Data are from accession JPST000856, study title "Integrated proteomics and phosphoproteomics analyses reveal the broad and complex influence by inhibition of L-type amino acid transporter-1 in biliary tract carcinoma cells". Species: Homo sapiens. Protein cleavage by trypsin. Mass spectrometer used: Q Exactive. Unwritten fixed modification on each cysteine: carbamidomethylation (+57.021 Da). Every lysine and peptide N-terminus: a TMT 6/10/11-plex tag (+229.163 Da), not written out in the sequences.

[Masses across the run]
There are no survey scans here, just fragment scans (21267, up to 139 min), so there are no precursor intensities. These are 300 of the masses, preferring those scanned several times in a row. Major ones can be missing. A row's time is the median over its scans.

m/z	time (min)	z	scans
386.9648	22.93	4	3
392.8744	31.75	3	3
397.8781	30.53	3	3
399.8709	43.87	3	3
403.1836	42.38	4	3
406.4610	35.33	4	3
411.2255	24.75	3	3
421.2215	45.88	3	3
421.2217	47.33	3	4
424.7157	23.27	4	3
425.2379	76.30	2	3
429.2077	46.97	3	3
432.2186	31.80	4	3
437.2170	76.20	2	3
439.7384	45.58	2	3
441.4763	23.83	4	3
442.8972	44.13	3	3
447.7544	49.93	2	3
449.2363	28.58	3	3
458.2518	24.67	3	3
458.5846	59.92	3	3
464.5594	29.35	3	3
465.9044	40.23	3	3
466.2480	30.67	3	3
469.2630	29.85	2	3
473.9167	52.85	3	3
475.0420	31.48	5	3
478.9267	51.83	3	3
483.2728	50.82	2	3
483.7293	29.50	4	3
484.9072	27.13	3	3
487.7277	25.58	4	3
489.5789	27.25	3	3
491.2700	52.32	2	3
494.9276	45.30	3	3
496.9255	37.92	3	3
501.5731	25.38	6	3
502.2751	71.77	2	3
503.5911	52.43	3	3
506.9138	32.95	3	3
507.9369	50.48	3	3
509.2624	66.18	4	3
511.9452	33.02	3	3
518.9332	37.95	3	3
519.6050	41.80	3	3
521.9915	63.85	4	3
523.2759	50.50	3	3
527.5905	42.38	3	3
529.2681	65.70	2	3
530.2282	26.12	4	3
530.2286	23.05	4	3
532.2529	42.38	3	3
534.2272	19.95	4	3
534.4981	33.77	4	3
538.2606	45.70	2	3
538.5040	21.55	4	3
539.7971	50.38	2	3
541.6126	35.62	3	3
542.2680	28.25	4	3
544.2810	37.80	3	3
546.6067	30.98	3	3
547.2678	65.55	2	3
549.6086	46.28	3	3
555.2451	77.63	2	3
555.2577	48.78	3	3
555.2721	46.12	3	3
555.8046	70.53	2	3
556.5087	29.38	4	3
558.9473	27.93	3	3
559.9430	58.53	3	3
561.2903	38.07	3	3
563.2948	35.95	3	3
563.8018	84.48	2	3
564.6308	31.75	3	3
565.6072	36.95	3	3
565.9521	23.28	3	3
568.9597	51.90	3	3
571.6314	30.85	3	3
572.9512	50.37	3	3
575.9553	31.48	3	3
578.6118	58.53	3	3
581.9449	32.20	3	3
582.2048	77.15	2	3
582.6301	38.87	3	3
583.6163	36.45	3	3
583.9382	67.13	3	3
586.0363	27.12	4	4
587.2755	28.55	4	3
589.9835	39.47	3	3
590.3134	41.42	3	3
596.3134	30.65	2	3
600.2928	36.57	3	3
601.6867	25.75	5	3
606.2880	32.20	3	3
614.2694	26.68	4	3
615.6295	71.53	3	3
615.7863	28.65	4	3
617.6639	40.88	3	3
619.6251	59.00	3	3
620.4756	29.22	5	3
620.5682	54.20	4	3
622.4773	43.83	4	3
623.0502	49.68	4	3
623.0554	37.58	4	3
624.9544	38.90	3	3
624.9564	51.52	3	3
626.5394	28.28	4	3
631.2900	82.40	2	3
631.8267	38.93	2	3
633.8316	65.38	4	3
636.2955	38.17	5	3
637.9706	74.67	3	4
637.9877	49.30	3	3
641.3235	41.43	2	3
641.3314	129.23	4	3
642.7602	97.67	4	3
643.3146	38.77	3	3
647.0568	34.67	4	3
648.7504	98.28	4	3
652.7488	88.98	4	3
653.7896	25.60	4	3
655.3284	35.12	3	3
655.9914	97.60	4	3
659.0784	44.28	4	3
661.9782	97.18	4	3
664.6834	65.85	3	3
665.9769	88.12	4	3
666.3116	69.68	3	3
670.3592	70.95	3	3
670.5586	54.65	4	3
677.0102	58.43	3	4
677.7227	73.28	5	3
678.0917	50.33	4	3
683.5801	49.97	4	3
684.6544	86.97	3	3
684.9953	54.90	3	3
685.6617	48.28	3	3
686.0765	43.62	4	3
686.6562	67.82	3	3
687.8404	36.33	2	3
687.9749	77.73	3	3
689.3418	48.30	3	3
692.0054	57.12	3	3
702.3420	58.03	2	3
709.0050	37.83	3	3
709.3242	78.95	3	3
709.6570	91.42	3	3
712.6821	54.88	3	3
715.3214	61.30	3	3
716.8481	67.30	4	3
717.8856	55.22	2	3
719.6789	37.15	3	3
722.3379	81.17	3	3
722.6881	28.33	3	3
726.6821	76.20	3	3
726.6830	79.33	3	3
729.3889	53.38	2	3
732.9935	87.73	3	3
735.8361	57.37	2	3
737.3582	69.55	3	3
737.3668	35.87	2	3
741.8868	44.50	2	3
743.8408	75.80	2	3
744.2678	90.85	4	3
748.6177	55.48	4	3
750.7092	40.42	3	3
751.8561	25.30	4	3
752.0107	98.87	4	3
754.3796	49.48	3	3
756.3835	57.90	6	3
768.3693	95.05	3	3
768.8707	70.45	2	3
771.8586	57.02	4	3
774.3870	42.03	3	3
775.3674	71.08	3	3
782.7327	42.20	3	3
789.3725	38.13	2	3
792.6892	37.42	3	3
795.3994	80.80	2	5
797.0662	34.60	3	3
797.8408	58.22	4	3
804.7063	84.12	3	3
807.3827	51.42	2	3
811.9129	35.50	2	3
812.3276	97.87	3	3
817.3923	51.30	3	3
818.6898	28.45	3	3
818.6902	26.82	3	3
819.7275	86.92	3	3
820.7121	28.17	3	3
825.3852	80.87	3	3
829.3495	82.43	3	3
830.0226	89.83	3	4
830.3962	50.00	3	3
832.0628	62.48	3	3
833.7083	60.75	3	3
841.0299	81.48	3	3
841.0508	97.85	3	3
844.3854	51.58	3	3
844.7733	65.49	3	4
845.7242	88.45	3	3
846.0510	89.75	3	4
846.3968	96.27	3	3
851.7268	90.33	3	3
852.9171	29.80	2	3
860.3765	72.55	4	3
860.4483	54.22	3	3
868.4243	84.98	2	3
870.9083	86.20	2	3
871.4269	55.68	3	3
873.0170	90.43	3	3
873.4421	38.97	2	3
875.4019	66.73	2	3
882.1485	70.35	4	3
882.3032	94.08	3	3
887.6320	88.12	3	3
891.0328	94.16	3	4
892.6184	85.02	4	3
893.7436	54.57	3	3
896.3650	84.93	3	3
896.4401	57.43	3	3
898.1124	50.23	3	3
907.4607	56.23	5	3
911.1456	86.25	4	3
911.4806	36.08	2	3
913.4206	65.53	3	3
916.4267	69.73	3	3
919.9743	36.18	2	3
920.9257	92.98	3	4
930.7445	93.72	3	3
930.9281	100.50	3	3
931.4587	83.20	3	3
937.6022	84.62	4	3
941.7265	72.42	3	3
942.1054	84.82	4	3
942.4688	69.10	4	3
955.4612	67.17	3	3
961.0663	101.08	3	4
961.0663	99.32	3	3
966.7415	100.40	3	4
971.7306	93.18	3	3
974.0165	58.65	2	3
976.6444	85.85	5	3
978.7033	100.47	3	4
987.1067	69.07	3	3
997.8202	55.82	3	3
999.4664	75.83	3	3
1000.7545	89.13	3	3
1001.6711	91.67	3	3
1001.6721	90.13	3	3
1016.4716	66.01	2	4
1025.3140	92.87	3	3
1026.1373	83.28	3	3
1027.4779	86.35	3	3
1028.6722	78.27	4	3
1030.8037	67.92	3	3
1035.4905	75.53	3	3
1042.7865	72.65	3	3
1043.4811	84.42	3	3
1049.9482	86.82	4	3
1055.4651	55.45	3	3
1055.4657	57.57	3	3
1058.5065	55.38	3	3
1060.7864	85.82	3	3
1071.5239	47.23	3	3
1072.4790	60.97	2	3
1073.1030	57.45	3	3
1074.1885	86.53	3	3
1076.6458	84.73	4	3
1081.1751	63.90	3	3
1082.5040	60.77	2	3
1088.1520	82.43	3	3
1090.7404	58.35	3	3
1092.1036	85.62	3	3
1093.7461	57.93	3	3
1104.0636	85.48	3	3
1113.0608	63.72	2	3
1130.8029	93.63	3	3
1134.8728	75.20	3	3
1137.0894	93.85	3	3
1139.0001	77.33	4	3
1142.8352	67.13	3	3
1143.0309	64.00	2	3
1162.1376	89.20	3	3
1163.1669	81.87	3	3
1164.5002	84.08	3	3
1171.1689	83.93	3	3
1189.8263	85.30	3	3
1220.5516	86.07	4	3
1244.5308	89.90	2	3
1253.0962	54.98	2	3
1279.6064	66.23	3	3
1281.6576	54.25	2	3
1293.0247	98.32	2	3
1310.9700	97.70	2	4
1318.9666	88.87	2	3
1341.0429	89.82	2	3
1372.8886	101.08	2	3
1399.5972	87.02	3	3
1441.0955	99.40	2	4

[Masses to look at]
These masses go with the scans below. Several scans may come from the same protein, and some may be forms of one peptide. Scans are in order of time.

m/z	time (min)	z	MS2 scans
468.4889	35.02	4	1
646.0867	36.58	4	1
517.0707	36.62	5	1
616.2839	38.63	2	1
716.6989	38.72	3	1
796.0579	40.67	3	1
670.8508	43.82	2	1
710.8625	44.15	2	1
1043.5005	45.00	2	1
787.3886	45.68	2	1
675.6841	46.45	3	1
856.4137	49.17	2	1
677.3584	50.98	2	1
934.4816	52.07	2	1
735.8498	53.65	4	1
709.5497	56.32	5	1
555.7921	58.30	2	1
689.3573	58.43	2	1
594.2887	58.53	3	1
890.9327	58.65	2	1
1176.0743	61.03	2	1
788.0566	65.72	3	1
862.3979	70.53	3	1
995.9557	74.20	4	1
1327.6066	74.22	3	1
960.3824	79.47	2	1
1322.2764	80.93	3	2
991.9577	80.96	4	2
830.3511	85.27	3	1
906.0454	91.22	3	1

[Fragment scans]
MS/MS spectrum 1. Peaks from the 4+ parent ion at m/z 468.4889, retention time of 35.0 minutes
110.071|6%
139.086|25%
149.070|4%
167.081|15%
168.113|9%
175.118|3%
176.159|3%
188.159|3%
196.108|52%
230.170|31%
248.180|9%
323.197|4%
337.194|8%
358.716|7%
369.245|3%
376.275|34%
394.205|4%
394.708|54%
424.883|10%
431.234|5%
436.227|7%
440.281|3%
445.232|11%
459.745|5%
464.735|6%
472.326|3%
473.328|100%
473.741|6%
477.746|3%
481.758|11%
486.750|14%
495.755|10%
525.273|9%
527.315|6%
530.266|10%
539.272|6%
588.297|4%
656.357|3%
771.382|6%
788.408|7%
Sequence: RASEDTTSGS[+79.9663]PPK 50%; alternatively RASEDTT[+79.9663]SGSPPK 20%; alternatively RASEDT[+79.9663]TSGSPPK 15%; alternatively RASEDTTS[+79.9663]GSPPK 10%
Localization is not certain.
Protein: Apoptosis inhibitor 5 (API5, Q9BZZ5)
Assignments for the leading candidate:
* 376.275 = y1
* 473.328 = y2
* 337.194 = b4^2+
* 788.408 = b5
* 394.708 = b5^2+
* 445.232 = b6^2+
* 495.755 = b7^2+
* 539.272 = b8^2+
* 440.281 = b2-17
* 527.315 = b3-17
* 656.357 = b4-17
* 771.382 = b5-17
* 436.227 = b6-18^2+
* 486.750 = b7-18^2+
* 530.266 = b8-18^2+
* 230.170 = whole tag

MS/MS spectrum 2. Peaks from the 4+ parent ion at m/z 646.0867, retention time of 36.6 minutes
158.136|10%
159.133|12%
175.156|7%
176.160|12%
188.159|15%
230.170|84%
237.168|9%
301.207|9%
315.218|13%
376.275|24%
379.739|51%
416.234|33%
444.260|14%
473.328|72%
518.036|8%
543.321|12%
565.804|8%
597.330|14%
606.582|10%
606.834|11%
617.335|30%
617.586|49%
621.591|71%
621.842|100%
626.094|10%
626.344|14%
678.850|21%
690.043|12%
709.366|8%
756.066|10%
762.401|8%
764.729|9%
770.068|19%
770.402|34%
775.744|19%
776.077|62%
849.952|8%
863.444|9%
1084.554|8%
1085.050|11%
Sequence: ADKES[+79.9663]RPENEEERPK 99%
Protein: Protein XRP2 (RP2, O75695)
Assignments:
* 376.275 = y1
* 473.328 = y2
* 237.168 = y2^2+
* 315.218 = y3^2+
* 379.739 = y4^2+
* 444.260 = y5^2+
* 565.804 = y7^2+
* 678.850 = y9^2+
* 301.207 = b1
* 416.234 = b2
* 863.444 = b11-98^2+
* 621.591 = prec-98^4+
* 230.170 = whole tag
* 621.842 = prec-98^4+ iso1

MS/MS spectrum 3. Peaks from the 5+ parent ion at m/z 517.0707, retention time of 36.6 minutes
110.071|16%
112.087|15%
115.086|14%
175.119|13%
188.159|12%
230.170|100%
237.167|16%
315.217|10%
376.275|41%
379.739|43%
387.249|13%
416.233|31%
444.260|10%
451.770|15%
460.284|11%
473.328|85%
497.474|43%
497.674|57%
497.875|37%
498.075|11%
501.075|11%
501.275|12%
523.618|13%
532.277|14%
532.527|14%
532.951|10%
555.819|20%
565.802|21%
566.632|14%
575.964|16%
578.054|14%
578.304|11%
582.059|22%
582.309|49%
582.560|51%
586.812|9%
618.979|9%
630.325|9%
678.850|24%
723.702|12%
Same neutral mass as scan 2, at another charge and at about the same time. Recurring here: that scan's y1, y2, y2^2+, y3^2+, y4^2+, y5^2+, y7^2+ and y9^2+.
Sequence: ADKES[+79.9663]RPENEEERPK 99%
Protein: Protein XRP2 (RP2, O75695)
Assignments:
* 376.275 = y1
* 473.328 = y2
* 237.167 = y2^2+
* 315.217 = y3^2+
* 379.739 = y4^2+
* 444.260 = y5^2+
* 565.802 = y7^2+
* 630.325 = y8^2+
* 678.850 = y9^2+
* 416.233 = b2
* 387.249 = b3^2+
* 451.770 = b4^2+
* 497.474 = prec-98^5+
* 112.087 = imm. R-17
* 230.170 = whole tag
* 497.674 = prec-98^5+ iso1
* 497.875 = prec-98^5+ iso2
* 498.075 = prec-98^5+ iso3

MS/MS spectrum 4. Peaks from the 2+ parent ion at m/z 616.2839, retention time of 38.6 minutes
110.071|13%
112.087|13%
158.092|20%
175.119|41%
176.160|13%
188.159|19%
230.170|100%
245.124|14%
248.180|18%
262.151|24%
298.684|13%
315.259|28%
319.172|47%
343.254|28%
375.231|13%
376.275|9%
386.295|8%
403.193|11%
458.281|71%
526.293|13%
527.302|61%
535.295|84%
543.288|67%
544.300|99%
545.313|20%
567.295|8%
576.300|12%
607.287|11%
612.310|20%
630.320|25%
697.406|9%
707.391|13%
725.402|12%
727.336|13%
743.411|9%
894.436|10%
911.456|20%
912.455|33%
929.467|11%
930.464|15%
Sequence: LDS[+79.9663]PTM[+15.9949]SR 95%
Protein: Sodium/hydrogen exchanger 1 (SLC9A1, P19634)
Assignments:
* 175.119 = y1
* 262.151 = y2
* 607.287 = y5
* 343.254 = b1
* 458.281 = b2
* 158.092 = y1-17
* 245.124 = y2-17
* 543.288 = y5-64
* 527.302 = b3-98
* 725.402 = b5-98
* 315.259 = a1
* 567.295 = prec-98^2+
* 112.087 = imm. R-17
* 230.170 = whole tag

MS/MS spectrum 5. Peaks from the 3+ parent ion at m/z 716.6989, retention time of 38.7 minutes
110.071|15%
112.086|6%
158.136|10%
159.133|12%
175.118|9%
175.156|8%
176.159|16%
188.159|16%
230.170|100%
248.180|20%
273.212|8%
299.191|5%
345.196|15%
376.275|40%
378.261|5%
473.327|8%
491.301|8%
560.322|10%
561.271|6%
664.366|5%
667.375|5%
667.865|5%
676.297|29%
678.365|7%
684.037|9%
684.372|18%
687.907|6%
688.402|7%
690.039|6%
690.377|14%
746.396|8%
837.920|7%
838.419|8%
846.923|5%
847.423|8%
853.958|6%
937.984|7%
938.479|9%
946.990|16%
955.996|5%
Sequence: DSEDVSKRDS[+79.9663]DK 70%; alternatively DSEDVS[+79.9663]KRDSDK 25%
Localization is not certain.
Protein: A-kinase anchor protein 12 (AKAP12, Q02952)
Assignments for the leading candidate:
* 376.275 = y1
* 491.301 = y2
* 345.196 = b1
* 561.271 = b3
* 676.297 = b4
* 560.322 = y3-98
* 687.907 = y8-98^2+
* 837.920 = b11-98^2+
* 684.037 = prec-98^3+
* 112.086 = imm. R-17
* 230.170 = whole tag
* 684.372 = prec-98^3+ iso1
* 838.419 = b11-98^2+ iso1

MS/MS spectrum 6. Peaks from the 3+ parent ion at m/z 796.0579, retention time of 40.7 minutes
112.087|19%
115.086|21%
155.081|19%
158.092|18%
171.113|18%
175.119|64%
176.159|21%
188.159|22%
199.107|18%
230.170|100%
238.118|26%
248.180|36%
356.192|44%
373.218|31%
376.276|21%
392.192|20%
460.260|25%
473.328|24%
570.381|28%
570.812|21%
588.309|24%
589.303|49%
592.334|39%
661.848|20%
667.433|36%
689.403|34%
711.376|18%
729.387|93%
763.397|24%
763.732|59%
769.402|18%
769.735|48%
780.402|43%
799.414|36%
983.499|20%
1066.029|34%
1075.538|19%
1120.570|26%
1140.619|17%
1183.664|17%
Sequence: TEEARPSPAPGPGT[+79.9663]PTGTPTR 90%
Protein: TBC1 domain family member 10B (TBC1D10B, Q4KMP7)
Assignments:
* 175.119 = y1
* 373.218 = y3
* 729.387 = y7
* 460.260 = b2
* 589.303 = b3
* 661.848 = b11^2+
* 158.092 = y1-17
* 356.192 = y3-17
* 711.376 = y7-18
* 1120.570 = y12-98
* 799.414 = b5-17
* 983.499 = b7-17
* 780.402 = b14-98^2+
* 763.397 = prec-98^3+
* 155.081 = PG internal
* 171.113 = PT-28 internal
* 199.107 = PT internal
* 112.087 = imm. R-17
* 230.170 = whole tag
* 763.732 = prec-98^3+ iso1

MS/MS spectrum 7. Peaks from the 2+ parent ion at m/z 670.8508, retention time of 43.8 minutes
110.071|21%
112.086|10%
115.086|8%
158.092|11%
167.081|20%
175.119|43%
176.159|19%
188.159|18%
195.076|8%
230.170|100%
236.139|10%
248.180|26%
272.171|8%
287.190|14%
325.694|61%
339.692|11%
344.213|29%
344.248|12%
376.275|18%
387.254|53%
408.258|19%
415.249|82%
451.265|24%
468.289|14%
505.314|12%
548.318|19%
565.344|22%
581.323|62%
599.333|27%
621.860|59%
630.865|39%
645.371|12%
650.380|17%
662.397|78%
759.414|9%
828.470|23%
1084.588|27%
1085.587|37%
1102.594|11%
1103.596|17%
Sequence: GGAPS[+79.9663]PPPPVR 99%
Protein: TBC1 domain family member 10B (TBC1D10B, Q4KMP7)
Assignments:
* 175.119 = y1
* 468.289 = y4
* 565.344 = y5
* 662.397 = y6
* 287.190 = b1
* 344.213 = b2
* 415.249 = b3
* 158.092 = y1-17
* 451.265 = y4-17
* 548.318 = y5-17
* 645.371 = y6-17
* 828.470 = y8-98
* 581.323 = b5-98
* 387.254 = a3
* 621.860 = prec-98^2+
* 112.086 = imm. R-17
* 230.170 = whole tag

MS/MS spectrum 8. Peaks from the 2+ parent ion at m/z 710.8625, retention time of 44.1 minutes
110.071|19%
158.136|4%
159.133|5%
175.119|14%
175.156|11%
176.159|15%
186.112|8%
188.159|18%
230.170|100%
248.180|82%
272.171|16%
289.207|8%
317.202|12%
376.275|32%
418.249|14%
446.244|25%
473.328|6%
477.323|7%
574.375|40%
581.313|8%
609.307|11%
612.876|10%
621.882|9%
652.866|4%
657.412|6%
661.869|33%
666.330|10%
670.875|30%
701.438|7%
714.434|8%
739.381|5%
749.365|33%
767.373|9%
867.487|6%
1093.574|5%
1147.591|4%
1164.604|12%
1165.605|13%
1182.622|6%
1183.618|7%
Sequence: SEYGT[+79.9663]PTK 99%
Protein: SMC5-SMC6 complex localization factor protein 2 (SLF2, Q8IX21)
Assignments:
* 376.275 = y1
* 477.323 = y2
* 574.375 = y3
* 317.202 = b1
* 446.244 = b2
* 609.307 = b3
* 666.330 = b4
* 657.412 = y4-98
* 714.434 = y5-98
* 749.365 = b5-98
* 289.207 = a1
* 418.249 = a2
* 581.313 = a3
* 661.869 = prec-98^2+
* 230.170 = whole tag

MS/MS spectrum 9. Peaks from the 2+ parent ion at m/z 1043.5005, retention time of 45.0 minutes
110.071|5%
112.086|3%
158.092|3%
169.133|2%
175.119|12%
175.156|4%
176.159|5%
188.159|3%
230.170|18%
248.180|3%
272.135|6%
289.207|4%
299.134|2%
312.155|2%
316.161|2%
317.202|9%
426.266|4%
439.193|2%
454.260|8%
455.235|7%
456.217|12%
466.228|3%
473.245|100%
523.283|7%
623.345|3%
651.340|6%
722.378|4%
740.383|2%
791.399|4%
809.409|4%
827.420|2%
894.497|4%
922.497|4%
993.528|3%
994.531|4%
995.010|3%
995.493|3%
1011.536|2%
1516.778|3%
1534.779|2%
Sequence: SHS[+79.9663]QASLAGPGPVDPSNR 70%; alternatively SHSQAS[+79.9663]LAGPGPVDPSNR 25%
Localization is not certain.
Protein: Cingulin (CGN, Q9P2M7)
Assignments for the leading candidate:
* 175.119 = y1
* 473.245 = y4
* 995.493 = y10
* 317.202 = b1
* 454.260 = b2
* 158.092 = y1-17
* 272.135 = y2-17
* 455.235 = y4-18
* 456.217 = y4-17
* 523.283 = b3-98
* 651.340 = b4-98
* 722.378 = b5-98
* 809.409 = b6-98
* 922.497 = b7-98
* 993.528 = b8-98
* 289.207 = a1
* 426.266 = a2
* 299.134 = PSN internal
* 312.155 = PVD internal
* 466.228 = PGPVD internal
* 110.071 = imm. H
* 112.086 = imm. R-17
* 230.170 = whole tag

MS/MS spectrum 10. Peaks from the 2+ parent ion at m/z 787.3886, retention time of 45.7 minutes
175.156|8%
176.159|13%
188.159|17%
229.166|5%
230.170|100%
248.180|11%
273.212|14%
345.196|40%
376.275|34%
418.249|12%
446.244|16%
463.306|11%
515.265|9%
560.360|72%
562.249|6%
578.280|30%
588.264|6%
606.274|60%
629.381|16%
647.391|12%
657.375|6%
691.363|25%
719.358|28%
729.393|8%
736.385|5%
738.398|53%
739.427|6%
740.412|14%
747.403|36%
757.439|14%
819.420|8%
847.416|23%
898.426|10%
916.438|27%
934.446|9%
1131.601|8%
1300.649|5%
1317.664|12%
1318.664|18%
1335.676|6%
Sequence: DTCIQS[+79.9663]PSK 99%
Protein: Centromere protein C (CENPC, Q03188)
Assignments:
* 376.275 = y1
* 463.306 = y2
* 560.360 = y3
* 345.196 = b1
* 446.244 = b2
* 606.274 = b3
* 719.358 = b4
* 847.416 = b5
* 629.381 = y4-98
* 757.439 = y5-98
* 1131.601 = y8-98
* 588.264 = b3-18
* 916.438 = b6-98
* 418.249 = a2
* 578.280 = a3
* 691.363 = a4
* 819.420 = a5
* 738.398 = prec-98^2+
* 230.170 = whole tag

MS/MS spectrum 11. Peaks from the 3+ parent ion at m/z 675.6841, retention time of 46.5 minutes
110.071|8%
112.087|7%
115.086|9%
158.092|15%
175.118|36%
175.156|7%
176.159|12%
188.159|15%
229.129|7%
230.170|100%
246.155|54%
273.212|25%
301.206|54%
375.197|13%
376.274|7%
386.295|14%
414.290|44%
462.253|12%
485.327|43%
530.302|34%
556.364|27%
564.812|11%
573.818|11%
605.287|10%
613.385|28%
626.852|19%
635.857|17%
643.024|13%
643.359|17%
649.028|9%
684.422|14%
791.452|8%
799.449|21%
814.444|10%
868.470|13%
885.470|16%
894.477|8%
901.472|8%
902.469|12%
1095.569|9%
Sequence: ALAAGADS[+79.9663]PKTEEAR 99%
Protein: TBC1 domain family member 10B (TBC1D10B, Q4KMP7)
Assignments:
* 175.118 = y1
* 246.155 = y2
* 375.197 = y3
* 605.287 = y5
* 530.302 = y7^2+
* 301.206 = b1
* 414.290 = b2
* 485.327 = b3
* 556.364 = b4
* 613.385 = b5
* 684.422 = b6
* 799.449 = b7
* 158.092 = y1-17
* 229.129 = y2-17
* 564.812 = y8-98^2+
* 868.470 = b8-98
* 273.212 = a1
* 386.295 = a2
* 643.024 = prec-98^3+
* 814.444 = PKTEE internal
* 112.087 = imm. R-17
* 230.170 = whole tag
* 643.359 = prec-98^3+ iso1

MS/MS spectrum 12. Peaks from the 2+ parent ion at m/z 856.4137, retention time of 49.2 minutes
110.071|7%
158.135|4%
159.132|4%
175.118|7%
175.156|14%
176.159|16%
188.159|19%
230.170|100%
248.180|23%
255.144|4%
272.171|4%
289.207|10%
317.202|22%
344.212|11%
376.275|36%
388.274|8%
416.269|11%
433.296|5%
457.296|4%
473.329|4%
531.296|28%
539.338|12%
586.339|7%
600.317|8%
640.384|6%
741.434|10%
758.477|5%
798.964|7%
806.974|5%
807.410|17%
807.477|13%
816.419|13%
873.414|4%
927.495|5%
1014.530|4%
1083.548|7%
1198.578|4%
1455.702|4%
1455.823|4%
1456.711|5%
Sequence: SVDS[+79.9663]SGETTYK 95%
Protein: Phosphatidylinositol 4-phosphate 5-kinase type-1 alpha (PIP5K1A, Q99755)
Assignments:
* 376.275 = y1
* 539.338 = y2
* 640.384 = y3
* 741.434 = y4
* 927.495 = y6
* 1014.530 = y7
* 317.202 = b1
* 416.269 = b2
* 531.296 = b3
* 1083.548 = y8-98
* 1198.578 = y9-98
* 600.317 = b4-98
* 873.414 = b7-98
* 289.207 = a1
* 388.274 = a2
* 230.170 = whole tag

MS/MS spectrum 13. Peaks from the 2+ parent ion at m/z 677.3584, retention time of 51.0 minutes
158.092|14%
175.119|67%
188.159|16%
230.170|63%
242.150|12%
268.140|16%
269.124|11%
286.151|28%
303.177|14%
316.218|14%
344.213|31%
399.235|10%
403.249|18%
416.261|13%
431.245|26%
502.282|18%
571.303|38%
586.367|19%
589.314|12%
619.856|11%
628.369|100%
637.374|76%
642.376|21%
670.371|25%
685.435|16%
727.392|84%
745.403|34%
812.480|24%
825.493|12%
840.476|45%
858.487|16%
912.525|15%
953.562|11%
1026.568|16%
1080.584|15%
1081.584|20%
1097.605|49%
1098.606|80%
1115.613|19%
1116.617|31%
Sequence: NSAS[+79.9663]VGIIQR 99%
Protein: Glycerol-3-phosphate acyltransferase 3 (GPAT3, Q53EU6)
Assignments:
* 175.119 = y1
* 303.177 = y2
* 416.261 = y3
* 586.367 = y5
* 685.435 = y6
* 344.213 = b1
* 431.245 = b2
* 502.282 = b3
* 158.092 = y1-17
* 286.151 = y2-17
* 399.235 = y3-17
* 825.493 = y8-98
* 912.525 = y9-98
* 571.303 = b4-98
* 670.371 = b5-98
* 727.392 = b6-98
* 840.476 = b7-98
* 953.562 = b8-98
* 316.218 = a1
* 403.249 = a2
* 628.369 = prec-98^2+
* 242.150 = IQ internal
* 230.170 = whole tag

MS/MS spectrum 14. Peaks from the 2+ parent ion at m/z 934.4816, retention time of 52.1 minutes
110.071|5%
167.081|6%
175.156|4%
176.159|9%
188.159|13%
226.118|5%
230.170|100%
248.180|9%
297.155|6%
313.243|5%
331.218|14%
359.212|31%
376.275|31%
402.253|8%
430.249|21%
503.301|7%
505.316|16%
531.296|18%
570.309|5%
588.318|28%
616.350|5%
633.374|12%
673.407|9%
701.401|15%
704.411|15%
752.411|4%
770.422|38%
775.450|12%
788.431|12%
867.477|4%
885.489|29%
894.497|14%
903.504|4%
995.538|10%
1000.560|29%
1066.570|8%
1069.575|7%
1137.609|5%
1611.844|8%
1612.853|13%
Sequence: EATGLS[+79.9663]PQAAQEK 99%
Protein: Zinc finger protein with KRAB and SCAN domains 1 (ZKSCAN1, P17029)
Assignments:
* 376.275 = y1
* 505.316 = y2
* 633.374 = y3
* 704.411 = y4
* 775.450 = y5
* 903.504 = y6
* 1000.560 = y7
* 359.212 = b1
* 430.249 = b2
* 531.296 = b3
* 588.318 = b4
* 701.401 = b5
* 616.350 = y3-17
* 1069.575 = y8-98
* 570.309 = b4-18
* 770.422 = b6-98
* 867.477 = b7-98
* 995.538 = b8-98
* 1066.570 = b9-98
* 1137.609 = b10-98
* 331.218 = a1
* 402.253 = a2
* 503.301 = a3
* 673.407 = a5
* 885.489 = prec-98^2+
* 226.118 = PQ internal
* 297.155 = PQA internal
* 230.170 = whole tag

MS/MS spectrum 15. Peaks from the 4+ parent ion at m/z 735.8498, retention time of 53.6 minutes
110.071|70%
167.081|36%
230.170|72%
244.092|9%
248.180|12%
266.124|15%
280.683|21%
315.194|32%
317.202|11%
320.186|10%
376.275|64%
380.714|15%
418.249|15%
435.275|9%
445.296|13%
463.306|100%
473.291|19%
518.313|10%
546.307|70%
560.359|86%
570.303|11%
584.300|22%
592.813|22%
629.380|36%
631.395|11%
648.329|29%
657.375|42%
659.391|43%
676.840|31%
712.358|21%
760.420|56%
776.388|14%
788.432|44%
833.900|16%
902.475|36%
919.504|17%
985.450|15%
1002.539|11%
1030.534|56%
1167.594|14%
Sequence: STQIENQHQGAQDTSDLMS[+79.9663]PSK 99%
Protein: Integrator complex subunit 10 (INTS10, Q9NVR2)
Assignments:
* 376.275 = y1
* 463.306 = y2
* 560.359 = y3
* 280.683 = y3^2+
* 317.202 = b1
* 418.249 = b2
* 546.307 = b3
* 659.391 = b4
* 788.432 = b5
* 902.475 = b6
* 1030.534 = b7
* 1167.594 = b8
* 584.300 = b8^2+
* 648.329 = b9^2+
* 676.840 = b10^2+
* 712.358 = b11^2+
* 776.388 = b12^2+
* 833.900 = b13^2+
* 985.450 = b16^2+
* 445.296 = y2-18
* 629.380 = y4-98
* 315.194 = y4-98^2+
* 760.420 = y5-98
* 380.714 = y5-98^2+
* 518.313 = a3
* 631.395 = a4
* 1002.539 = a7
* 244.092 = EN internal
* 266.124 = QH internal
* 110.071 = imm. H
* 230.170 = whole tag

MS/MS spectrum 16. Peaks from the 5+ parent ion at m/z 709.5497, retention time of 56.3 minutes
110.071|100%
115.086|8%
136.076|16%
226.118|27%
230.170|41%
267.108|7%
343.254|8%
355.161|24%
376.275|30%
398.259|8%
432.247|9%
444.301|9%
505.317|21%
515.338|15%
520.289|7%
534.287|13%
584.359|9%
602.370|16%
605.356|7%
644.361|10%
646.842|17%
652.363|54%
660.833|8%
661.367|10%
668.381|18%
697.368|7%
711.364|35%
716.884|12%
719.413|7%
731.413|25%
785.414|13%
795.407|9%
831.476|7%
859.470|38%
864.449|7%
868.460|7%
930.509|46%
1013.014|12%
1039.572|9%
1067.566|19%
Sequence: LTASEQAHPQEPAESAHEPRLS[+79.9663]AEYEK 95%
Protein: A-kinase anchor protein 12 (AKAP12, Q02952)
Assignments:
* 376.275 = y1
* 505.317 = y2
* 668.381 = y3
* 868.460 = y5
* 343.254 = b1
* 444.301 = b2
* 515.338 = b3
* 602.370 = b4
* 731.413 = b5
* 859.470 = b6
* 930.509 = b7
* 1067.566 = b8
* 534.287 = b8^2+
* 646.842 = b10^2+
* 711.364 = b11^2+
* 795.407 = b13^2+
* 652.363 = y9-98^2+
* 716.884 = y10-98^2+
* 785.414 = y11-98^2+
* 864.449 = y13-98^2+
* 1013.014 = y16-98^2+
* 584.359 = b4-18
* 831.476 = a6
* 1039.572 = a8
* 226.118 = PQ internal
* 267.108 = HE internal
* 355.161 = PQE internal
* 110.071 = imm. H
* 136.076 = imm. Y
* 230.170 = whole tag

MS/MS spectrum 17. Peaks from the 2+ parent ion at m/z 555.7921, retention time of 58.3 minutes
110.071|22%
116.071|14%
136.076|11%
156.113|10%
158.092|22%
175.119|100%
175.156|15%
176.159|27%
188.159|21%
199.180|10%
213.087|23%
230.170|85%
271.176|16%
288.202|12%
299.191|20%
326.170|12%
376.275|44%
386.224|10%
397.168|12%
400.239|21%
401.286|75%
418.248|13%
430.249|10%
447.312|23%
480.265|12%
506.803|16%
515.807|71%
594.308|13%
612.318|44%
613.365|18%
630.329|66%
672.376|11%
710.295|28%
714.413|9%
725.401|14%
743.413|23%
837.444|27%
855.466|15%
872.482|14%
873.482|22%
Sequence: S[+79.9663]TPDLLR 99%
Protein: Cingulin (CGN, Q9P2M7)
Assignments:
* 175.119 = y1
* 288.202 = y2
* 401.286 = y3
* 613.365 = y5
* 714.413 = y6
* 397.168 = b1
* 710.295 = b4
* 158.092 = y1-17
* 271.176 = y2-17
* 400.239 = b2-98
* 612.318 = b4-98
* 725.401 = b5-98
* 506.803 = prec-98^2+
* 326.170 = PDL internal
* 230.170 = whole tag

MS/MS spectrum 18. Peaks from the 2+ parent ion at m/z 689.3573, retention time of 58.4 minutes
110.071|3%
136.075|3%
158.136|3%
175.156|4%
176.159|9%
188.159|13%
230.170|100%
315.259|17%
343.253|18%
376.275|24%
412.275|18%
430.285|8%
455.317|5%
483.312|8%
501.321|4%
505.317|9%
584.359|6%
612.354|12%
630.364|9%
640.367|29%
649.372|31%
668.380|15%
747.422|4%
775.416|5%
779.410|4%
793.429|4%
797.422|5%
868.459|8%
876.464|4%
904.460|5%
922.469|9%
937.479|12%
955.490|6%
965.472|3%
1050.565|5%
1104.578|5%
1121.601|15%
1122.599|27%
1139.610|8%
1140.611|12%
Relative to scan 16, this peptide measures about 2166.01 Da lighter. Recurring here: scan 16's b1, y1, y2, y3 and y5.
Sequence: LS[+79.9663]AEYEK 99%
Protein: A-kinase anchor protein 12 (AKAP12, Q02952)
Assignments:
* 376.275 = y1
* 505.317 = y2
* 668.380 = y3
* 797.422 = y4
* 868.459 = y5
* 343.253 = b1
* 779.410 = y4-18
* 937.479 = y6-98
* 412.275 = b2-98
* 483.312 = b3-98
* 612.354 = b4-98
* 775.416 = b5-98
* 904.460 = b6-98
* 315.259 = a1
* 640.367 = prec-98^2+
* 136.075 = imm. Y
* 230.170 = whole tag

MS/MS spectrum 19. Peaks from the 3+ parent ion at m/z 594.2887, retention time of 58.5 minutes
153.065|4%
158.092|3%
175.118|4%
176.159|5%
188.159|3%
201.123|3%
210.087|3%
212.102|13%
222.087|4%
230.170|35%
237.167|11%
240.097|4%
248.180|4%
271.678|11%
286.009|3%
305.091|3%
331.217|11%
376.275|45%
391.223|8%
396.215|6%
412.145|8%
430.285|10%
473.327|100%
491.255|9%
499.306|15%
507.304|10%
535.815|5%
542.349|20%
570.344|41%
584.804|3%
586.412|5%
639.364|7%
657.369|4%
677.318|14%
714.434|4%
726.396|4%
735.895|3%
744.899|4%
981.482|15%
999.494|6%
Sequence: TVS[+79.9663]ASS[+79.9663]TGDLPK 50%; alternatively TVS[+79.9663]ASST[+79.9663]GDLPK 40%
Localization is not certain.
Protein: SRSF protein kinase 2 (SRPK2, P78362)
Assignments for the leading candidate:
* 376.275 = y1
* 473.327 = y2
* 237.167 = y2^2+
* 586.412 = y3
* 331.217 = b1
* 430.285 = b2
* 499.306 = b3-98
* 570.344 = b4-98
* 657.369 = b5-98
* 230.170 = whole tag

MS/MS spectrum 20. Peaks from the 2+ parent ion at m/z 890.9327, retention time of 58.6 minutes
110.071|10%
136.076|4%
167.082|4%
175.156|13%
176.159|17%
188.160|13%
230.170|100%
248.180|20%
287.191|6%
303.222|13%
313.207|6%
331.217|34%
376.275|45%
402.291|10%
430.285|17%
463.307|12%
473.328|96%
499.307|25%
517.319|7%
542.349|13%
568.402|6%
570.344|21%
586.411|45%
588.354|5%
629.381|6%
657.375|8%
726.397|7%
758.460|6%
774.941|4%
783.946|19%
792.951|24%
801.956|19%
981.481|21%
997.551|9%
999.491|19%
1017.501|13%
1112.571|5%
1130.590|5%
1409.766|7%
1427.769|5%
Sequence: TVSAS[+79.9663]S[+79.9663]TGDLPK 55%; alternatively TVSAS[+79.9663]ST[+79.9663]GDLPK 30%; alternatively TVSASS[+79.9663]T[+79.9663]GDLPK 10%
Localization is not certain.
Protein: SRSF protein kinase 2 (SRPK2, P78362)
Assignments for the leading candidate:
* 376.275 = y1
* 473.328 = y2
* 586.411 = y3
* 758.460 = y5
* 331.217 = b1
* 430.285 = b2
* 517.319 = b3
* 588.354 = b4
* 568.402 = y3-18
* 499.307 = b3-18
* 570.344 = b4-18
* 657.375 = b5-98
* 303.222 = a1
* 402.291 = a2
* 230.170 = whole tag

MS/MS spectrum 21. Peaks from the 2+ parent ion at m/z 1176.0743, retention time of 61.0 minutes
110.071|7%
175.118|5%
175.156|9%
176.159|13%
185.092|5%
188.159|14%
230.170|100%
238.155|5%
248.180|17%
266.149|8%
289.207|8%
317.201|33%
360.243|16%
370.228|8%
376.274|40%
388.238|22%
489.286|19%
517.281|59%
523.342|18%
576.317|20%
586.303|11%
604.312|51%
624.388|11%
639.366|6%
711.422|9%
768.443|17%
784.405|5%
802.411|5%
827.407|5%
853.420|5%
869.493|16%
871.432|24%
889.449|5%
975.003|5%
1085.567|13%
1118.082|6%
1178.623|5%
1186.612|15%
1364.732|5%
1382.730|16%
Sequence: SAESPTS[+79.9663]PVTSETGSTFK 90%; alternatively SAESPTSPVTS[+79.9663]ETGSTFK 5%
Localization is not certain.
Protein: A-kinase anchor protein 12 (AKAP12, Q02952)
Assignments for the leading candidate:
* 376.274 = y1
* 523.342 = y2
* 624.388 = y3
* 711.422 = y4
* 768.443 = y5
* 869.493 = y6
* 1085.567 = y8
* 1186.612 = y9
* 1382.730 = y11
* 317.201 = b1
* 388.238 = b2
* 517.281 = b3
* 604.312 = b4
* 802.411 = b6
* 1364.732 = y11-18
* 370.228 = b2-18
* 586.303 = b4-18
* 784.405 = b6-18
* 871.432 = b7-98
* 289.207 = a1
* 360.243 = a2
* 489.286 = a3
* 576.317 = a4
* 185.092 = SP internal
* 230.170 = whole tag

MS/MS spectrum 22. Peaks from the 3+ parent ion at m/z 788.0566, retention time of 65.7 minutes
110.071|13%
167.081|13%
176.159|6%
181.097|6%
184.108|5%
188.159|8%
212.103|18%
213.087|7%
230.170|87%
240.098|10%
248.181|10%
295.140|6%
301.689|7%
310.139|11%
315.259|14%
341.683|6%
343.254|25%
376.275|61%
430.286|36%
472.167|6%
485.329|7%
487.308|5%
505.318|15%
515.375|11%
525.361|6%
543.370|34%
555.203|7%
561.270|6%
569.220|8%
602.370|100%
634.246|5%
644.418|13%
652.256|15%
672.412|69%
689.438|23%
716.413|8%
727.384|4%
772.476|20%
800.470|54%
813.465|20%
Sequence: ISLEQPPN[+0.9840]GSDT[+79.9663]PNPEK 75%; alternatively ISLEQPPNGSDT[+79.9663]PNPEK as its M+1 isotope 10%
Deamidation and a 13C precursor both add about 1 Da.
Protein: Probable ATP-dependent RNA helicase DDX20 (DDX20, Q9UHI6)
Assignments for the leading candidate:
* 376.275 = y1
* 505.318 = y2
* 602.370 = y3
* 301.689 = y3^2+
* 716.413 = y4
* 813.465 = y5
* 343.254 = b1
* 430.286 = b2
* 543.370 = b3
* 672.412 = b4
* 800.470 = b5
* 487.308 = y2-18
* 525.361 = b3-18
* 315.259 = a1
* 515.375 = a3
* 644.418 = a4
* 772.476 = a5
* 184.108 = PN-28 internal
* 212.103 = PN internal
* 213.087 = PN[+0.9840] internal
* 310.139 = PPN[+0.9840] internal
* 472.167 = PN[+0.9840]GSD internal
* 569.220 = PPN[+0.9840]GSD internal
* 230.170 = whole tag

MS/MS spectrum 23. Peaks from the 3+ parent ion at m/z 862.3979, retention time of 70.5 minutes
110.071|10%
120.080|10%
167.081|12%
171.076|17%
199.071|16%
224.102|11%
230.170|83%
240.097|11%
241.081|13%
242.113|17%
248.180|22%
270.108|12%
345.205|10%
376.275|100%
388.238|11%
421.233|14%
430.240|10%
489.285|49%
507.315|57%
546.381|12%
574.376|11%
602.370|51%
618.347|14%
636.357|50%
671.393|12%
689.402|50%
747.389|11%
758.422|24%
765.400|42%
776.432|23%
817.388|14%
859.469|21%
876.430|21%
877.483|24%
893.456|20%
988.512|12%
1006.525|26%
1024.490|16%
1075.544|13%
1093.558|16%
Sequence: SATLSSTESTAS[+79.9663]EMQEEMK 60%; alternatively SATLSSTEST[+79.9663]ASEMQEEMK 30%; alternatively SATLSSTES[+79.9663]TASEMQEEMK 10%
Localization is not certain.
Protein: A-kinase anchor protein 12 (AKAP12, Q02952)
Assignments for the leading candidate:
* 376.275 = y1
* 507.315 = y2
* 636.357 = y3
* 765.400 = y4
* 893.456 = y5
* 1024.490 = y6
* 388.238 = b2
* 489.285 = b3
* 602.370 = b4
* 689.402 = b5
* 776.432 = b6
* 877.483 = b7
* 1006.525 = b8
* 1093.558 = b9
* 618.347 = y3-18
* 747.389 = y4-18
* 876.430 = y5-17
* 671.393 = b5-18
* 758.422 = b6-18
* 859.469 = b7-18
* 988.512 = b8-18
* 1075.544 = b9-18
* 574.376 = a4
* 230.170 = whole tag

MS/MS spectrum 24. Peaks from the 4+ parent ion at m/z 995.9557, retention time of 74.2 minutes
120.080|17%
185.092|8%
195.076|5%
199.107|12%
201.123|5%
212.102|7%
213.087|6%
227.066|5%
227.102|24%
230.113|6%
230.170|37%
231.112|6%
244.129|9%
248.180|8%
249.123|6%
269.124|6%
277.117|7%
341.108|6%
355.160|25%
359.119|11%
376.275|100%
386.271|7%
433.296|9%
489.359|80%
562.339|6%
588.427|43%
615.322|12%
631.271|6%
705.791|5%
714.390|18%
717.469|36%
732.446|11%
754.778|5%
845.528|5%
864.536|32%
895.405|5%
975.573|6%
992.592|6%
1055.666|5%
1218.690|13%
Sequence: RCS[+79.9663]VT[+79.9663]SM[+15.9949]ESTVSSGTQTTVQDDPEQFEVIK 10%; alternatively RCS[+79.9663]VTSM[+15.9949]ESTVS[+79.9663]SGTQTTVQDDPEQFEVIK 10%; alternatively RCS[+79.9663]VTSM[+15.9949]ESTVSS[+79.9663]GTQTTVQDDPEQFEVIK 10%; alternatively RCS[+79.9663]VTSM[+15.9949]ES[+79.9663]TVSSGTQTTVQDDPEQFEVIK 5%
Localization is not certain.
Protein: Brefeldin A-inhibited guanine nucleotide-exchange protein 2 (ARFGEF2, Q9Y6D5), if the peptide is right
Assignments for the leading candidate:
* 376.275 = y1
* 489.359 = y2
* 588.427 = y3
* 717.469 = y4
* 864.536 = y5
* 992.592 = y6
* 1218.690 = y8
* 386.271 = b1
* 975.573 = y6-17
* 615.322 = b3-98
* 714.390 = b4-98
* 895.405 = b5-98
* 185.092 = DP-28 internal
* 199.107 = PE-28 internal
* 201.123 = TV internal
* 212.102 = TQ-18 internal
* 213.087 = DP internal
* 227.102 = PE internal
* 230.113 = TQ internal
* 249.123 = FE-28 internal
* 277.117 = FE internal
* 355.160 = PEQ internal
* 359.119 = QDD internal
* 631.271 = PEQFE internal
* 120.080 = imm. F
* 230.170 = whole tag

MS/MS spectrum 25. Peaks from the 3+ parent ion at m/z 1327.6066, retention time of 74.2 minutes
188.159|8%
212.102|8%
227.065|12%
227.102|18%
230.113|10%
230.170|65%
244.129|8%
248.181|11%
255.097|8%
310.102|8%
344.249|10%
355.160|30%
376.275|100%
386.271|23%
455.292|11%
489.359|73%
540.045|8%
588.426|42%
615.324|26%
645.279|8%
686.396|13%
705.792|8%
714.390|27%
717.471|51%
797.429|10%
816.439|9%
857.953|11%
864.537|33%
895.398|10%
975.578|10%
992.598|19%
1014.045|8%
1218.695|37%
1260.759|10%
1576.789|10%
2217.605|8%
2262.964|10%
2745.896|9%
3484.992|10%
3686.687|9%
Sequence: RCS[+79.9663]VTSM[+15.9949]ESTVSS[+79.9663]GTQTTVQDDPEQFEVIK 10%; alternatively RCS[+79.9663]VTSM[+15.9949]ESTVS[+79.9663]SGTQTTVQDDPEQFEVIK 10%; alternatively RCS[+79.9663]VT[+79.9663]SM[+15.9949]ESTVSSGTQTTVQDDPEQFEVIK 10%; alternatively RCS[+79.9663]VTSM[+15.9949]ESTVSSGTQT[+79.9663]TVQDDPEQFEVIK 5%
Localization is not certain.
Protein: Brefeldin A-inhibited guanine nucleotide-exchange protein 2 (ARFGEF2, Q9Y6D5), if the peptide is right
Assignments for the leading candidate:
* 376.275 = y1
* 489.359 = y2
* 588.426 = y3
* 717.471 = y4
* 864.537 = y5
* 992.598 = y6
* 1218.695 = y8
* 1576.789 = y11
* 386.271 = b1
* 975.578 = y6-17
* 615.324 = b3-98
* 714.390 = b4-98
* 895.398 = b5-18
* 212.102 = TQ-18 internal
* 227.102 = PE internal
* 230.113 = TQ internal
* 355.160 = PEQ internal
* 230.170 = whole tag

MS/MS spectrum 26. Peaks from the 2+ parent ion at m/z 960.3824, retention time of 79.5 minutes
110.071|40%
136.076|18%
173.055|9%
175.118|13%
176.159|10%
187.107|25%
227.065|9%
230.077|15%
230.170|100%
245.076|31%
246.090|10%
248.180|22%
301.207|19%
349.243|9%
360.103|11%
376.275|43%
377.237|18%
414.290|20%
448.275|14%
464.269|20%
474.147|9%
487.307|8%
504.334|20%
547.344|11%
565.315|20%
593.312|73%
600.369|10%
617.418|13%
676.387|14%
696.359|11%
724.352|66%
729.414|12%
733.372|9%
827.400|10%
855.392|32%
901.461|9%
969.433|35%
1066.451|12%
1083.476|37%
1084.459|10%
Sequence: FSEMMNNMGGDEDVD 99%
Protein: Prostaglandin E synthase 3 (PTGES3, Q15185)
Assignments:
* 377.237 = b1
* 464.269 = b2
* 593.312 = b3
* 724.352 = b4
* 855.392 = b5
* 969.433 = b6
* 1083.476 = b7
* 1066.451 = b7-17
* 349.243 = a1
* 565.315 = a3
* 696.359 = a4
* 827.400 = a5
* 230.077 = GGD internal
* 246.090 = MGG internal
* 360.103 = DED internal
* 230.170 = whole tag

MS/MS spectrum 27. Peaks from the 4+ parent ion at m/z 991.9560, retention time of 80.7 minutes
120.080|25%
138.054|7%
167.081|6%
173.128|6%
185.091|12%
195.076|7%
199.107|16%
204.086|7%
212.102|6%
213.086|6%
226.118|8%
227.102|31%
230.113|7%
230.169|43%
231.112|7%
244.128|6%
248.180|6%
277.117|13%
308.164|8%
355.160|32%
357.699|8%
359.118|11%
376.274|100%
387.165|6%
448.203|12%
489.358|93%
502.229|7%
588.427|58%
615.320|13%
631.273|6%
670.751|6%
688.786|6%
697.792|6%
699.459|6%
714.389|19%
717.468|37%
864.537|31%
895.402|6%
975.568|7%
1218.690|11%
Sequence: RCS[+79.9663]VT[+79.9663]SMESTVSSGTQTTVQDDPEQFEVIK 70%; alternatively RCS[+79.9663]VTS[+79.9663]MESTVSSGTQTTVQDDPEQFEVIK 10%
Localization is not certain.
Protein: Brefeldin A-inhibited guanine nucleotide-exchange protein 2 (ARFGEF2, Q9Y6D5), if the peptide is right
Assignments for the leading candidate:
* 376.274 = y1
* 489.358 = y2
* 588.427 = y3
* 717.468 = y4
* 864.537 = y5
* 1218.690 = y8
* 670.751 = b8^2+
* 699.459 = y4-18
* 975.568 = y6-17
* 615.320 = b3-98
* 308.164 = b3-98^2+
* 714.389 = b4-98
* 357.699 = b4-98^2+
* 895.402 = b5-98
* 448.203 = b5-98^2+
* 185.091 = DP-28 internal
* 199.107 = PE-28 internal
* 212.102 = TQ-18 internal
* 213.086 = DP internal
* 227.102 = PE internal
* 230.113 = TQ internal
* 277.117 = FE internal
* 355.160 = PEQ internal
* 359.118 = QDD internal
* 502.229 = PEQF internal
* 631.273 = PEQFE internal
* 120.080 = imm. F
* 230.169 = whole tag

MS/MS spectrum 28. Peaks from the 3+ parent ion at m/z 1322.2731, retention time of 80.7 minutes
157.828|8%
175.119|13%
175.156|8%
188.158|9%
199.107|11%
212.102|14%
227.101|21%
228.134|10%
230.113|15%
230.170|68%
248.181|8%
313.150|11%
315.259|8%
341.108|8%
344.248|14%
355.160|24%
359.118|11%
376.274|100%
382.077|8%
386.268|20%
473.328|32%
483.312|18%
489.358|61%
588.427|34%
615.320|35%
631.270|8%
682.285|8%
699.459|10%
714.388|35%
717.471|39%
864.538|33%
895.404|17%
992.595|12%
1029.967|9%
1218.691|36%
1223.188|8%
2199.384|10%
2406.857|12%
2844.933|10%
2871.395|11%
Sequence: RCS[+79.9663]VTSMESTVSS[+79.9663]GTQTTVQDDPEQFEVIK 10%; alternatively RCS[+79.9663]VTSMESTVS[+79.9663]SGTQTTVQDDPEQFEVIK 10%; alternatively RCS[+79.9663]VTSMESTVSSGTQTT[+79.9663]VQDDPEQFEVIK 10%; alternatively RCS[+79.9663]VT[+79.9663]SMESTVSSGTQTTVQDDPEQFEVIK 10%
Localization is not certain.
Protein: Brefeldin A-inhibited guanine nucleotide-exchange protein 2 (ARFGEF2, Q9Y6D5), if the peptide is right
Assignments for the leading candidate:
* 376.274 = y1
* 489.358 = y2
* 588.427 = y3
* 717.471 = y4
* 864.538 = y5
* 992.595 = y6
* 1218.691 = y8
* 386.268 = b1
* 699.459 = y4-18
* 615.320 = b3-98
* 714.388 = b4-98
* 895.404 = b5-18
* 199.107 = PE-28 internal
* 212.102 = TQ-18 internal
* 227.101 = PE internal
* 228.134 = VQ internal
* 230.113 = TQ internal
* 355.160 = PEQ internal
* 359.118 = QDD internal
* 631.270 = PEQFE internal
* 230.170 = whole tag

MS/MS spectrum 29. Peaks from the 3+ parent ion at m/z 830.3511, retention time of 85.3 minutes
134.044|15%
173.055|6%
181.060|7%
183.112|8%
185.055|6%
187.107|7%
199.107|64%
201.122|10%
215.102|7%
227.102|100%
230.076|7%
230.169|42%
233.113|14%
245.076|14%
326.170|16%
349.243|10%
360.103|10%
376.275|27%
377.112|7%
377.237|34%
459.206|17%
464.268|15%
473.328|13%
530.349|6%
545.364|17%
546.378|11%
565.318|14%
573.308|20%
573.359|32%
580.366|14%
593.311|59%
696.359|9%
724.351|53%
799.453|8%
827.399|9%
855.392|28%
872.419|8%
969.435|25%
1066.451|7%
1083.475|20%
Against scan 26, this peptide measures about 569.28 Da heavier. Shared peaks include scan 26's b1, b2, b3, b4, b5, b6 and b7.
Sequence: FSEMMNNM[+15.9949]GGDEDVDLPEVD 99%
Protein: Prostaglandin E synthase 3 (PTGES3, Q15185)
Assignments:
* 134.044 = y1
* 233.113 = y2
* 459.206 = y4
* 377.237 = b1
* 464.268 = b2
* 593.311 = b3
* 724.351 = b4
* 855.392 = b5
* 969.435 = b6
* 1083.475 = b7
* 215.102 = y2-18
* 1066.451 = b7-17
* 349.243 = a1
* 565.318 = a3
* 696.359 = a4
* 827.399 = a5
* 173.055 = GD internal
* 199.107 = PE-28 internal
* 227.102 = PE internal
* 230.076 = GGD internal
* 245.076 = DE internal
* 326.170 = DLP internal
* 360.103 = DED internal
* 377.112 = M[+15.9949]GGD internal
* 230.169 = whole tag

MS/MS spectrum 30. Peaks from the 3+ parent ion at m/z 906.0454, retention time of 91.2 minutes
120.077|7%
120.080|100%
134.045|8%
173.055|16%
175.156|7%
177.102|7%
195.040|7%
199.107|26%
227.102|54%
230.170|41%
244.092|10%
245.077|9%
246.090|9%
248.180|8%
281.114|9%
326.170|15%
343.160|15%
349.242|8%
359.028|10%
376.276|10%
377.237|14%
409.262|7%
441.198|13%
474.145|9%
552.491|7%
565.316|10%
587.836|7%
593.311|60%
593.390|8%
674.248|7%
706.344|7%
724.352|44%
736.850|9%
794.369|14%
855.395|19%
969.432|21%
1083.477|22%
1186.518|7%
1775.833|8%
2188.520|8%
Relative to scan 26, this peptide measures about 796.36 Da heavier. The peaks in common include scan 26's b1, b3, b4, b5, b6 and b7.
Sequence: FSEMMNNMGGDEDVDLPEVDGAD 90%
Protein: Prostaglandin E synthase 3 (PTGES3, Q15185)
Assignments:
* 134.045 = y1
* 377.237 = b1
* 593.311 = b3
* 724.352 = b4
* 855.395 = b5
* 969.432 = b6
* 1083.477 = b7
* 244.092 = y3-18
* 706.344 = b4-18
* 349.242 = a1
* 565.316 = a3
* 173.055 = GD internal
* 199.107 = PE-28 internal
* 227.102 = PE internal
* 245.077 = DE internal
* 246.090 = MN internal
* 326.170 = DLP internal
* 343.160 = VDGA internal
* 441.198 = PEVD internal
* 120.080 = imm. F
* 230.170 = whole tag

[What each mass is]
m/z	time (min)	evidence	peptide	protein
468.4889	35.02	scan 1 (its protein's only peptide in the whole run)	RASEDTTSGS[+79.9663]PPK (site uncertain)	API5 (rests on one peptide)
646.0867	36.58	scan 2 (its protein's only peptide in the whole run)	ADKES[+79.9663]RPENEEERPK	RP2 (rests on one peptide)
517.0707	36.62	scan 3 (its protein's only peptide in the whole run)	ADKES[+79.9663]RPENEEERPK	RP2 (rests on one peptide)
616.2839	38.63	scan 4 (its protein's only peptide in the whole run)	LDS[+79.9663]PTM[+15.9949]SR	SLC9A1 (rests on one peptide)
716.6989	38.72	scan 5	DSEDVSKRDS[+79.9663]DK (site uncertain)	AKAP12
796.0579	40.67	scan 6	TEEARPSPAPGPGT[+79.9663]PTGTPTR	TBC1D10B
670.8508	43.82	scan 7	GGAPS[+79.9663]PPPPVR	TBC1D10B
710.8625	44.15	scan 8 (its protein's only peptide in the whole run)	SEYGT[+79.9663]PTK	SLF2 (rests on one peptide)
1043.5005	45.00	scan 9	SHS[+79.9663]QASLAGPGPVDPSNR (site uncertain)	CGN
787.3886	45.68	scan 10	DTCIQS[+79.9663]PSK	CENPC
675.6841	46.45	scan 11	ALAAGADS[+79.9663]PKTEEAR	TBC1D10B
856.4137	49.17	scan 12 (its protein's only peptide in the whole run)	SVDS[+79.9663]SGETTYK	PIP5K1A (rests on one peptide)
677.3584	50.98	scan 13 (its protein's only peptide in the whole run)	NSAS[+79.9663]VGIIQR	GPAT3 (rests on one peptide)
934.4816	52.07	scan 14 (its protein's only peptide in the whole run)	EATGLS[+79.9663]PQAAQEK	ZKSCAN1 (rests on one peptide)
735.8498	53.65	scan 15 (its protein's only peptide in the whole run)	STQIENQHQGAQDTSDLMS[+79.9663]PSK	INTS10 (rests on one peptide)
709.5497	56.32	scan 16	LTASEQAHPQEPAESAHEPRLS[+79.9663]AEYEK	AKAP12
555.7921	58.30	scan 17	S[+79.9663]TPDLLR	CGN
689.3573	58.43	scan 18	LS[+79.9663]AEYEK	AKAP12
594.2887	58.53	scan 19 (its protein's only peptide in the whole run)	TVS[+79.9663]ASS[+79.9663]TGDLPK (site uncertain)	SRPK2 (rests on one peptide)
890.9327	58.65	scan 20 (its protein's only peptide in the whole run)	TVSAS[+79.9663]S[+79.9663]TGDLPK (site uncertain)	SRPK2 (rests on one peptide)
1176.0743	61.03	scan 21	SAESPTS[+79.9663]PVTSETGSTFK (site uncertain)	AKAP12
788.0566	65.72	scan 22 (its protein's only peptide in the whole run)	ISLEQPPN[+0.9840]GSDT[+79.9663]PNPEK (uncertain)	DDX20 (rests on one peptide)
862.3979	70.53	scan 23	SATLSSTESTAS[+79.9663]EMQEEMK (site uncertain)	AKAP12
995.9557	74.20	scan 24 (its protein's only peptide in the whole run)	RCS[+79.9663]VT[+79.9663]SM[+15.9949]ESTVSSGTQTTVQDDPEQFEVIK (only a guess)	ARFGEF2, if the peptide is right (rests on one peptide)
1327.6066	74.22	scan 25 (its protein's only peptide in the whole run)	RCS[+79.9663]VTSM[+15.9949]ESTVSS[+79.9663]GTQTTVQDDPEQFEVIK (only a guess)	ARFGEF2, if the peptide is right (rests on one peptide)
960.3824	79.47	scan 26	FSEMMNNMGGDEDVD	PTGES3
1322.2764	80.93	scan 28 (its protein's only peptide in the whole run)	RCS[+79.9663]VTSMESTVSS[+79.9663]GTQTTVQDDPEQFEVIK (only a guess)	ARFGEF2, if the peptide is right (rests on one peptide)
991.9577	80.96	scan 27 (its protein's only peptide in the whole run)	RCS[+79.9663]VT[+79.9663]SMESTVSSGTQTTVQDDPEQFEVIK (uncertain)	ARFGEF2, if the peptide is right (rests on one peptide)
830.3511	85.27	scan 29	FSEMMNNM[+15.9949]GGDEDVDLPEVD	PTGES3
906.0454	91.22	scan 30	FSEMMNNMGGDEDVDLPEVDGAD	PTGES3

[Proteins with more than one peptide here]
- Scans 5, 16, 18, 21 and 23: 5 peptides of A-kinase anchor protein 12 (AKAP12, Q02952). These scans cover residues 111-122, 280-297, 350-376 and 640-658 of its 1782 residues.
- Scans 6, 7 and 11: 3 peptides of TBC1 domain family member 10B (TBC1D10B, Q4KMP7). These scans cover residues 125-155 and 674-684 of its 808 residues.
- Scans 9 and 17: 2 peptides of Cingulin (CGN, Q9P2M7). These scans cover residues 135-152 and 294-300 of its 1203 residues.
- Scans 26, 29 and 30: 3 peptides of Prostaglandin E synthase 3 (PTGES3, Q15185). These scans cover residues 123-145 of its 160 residues.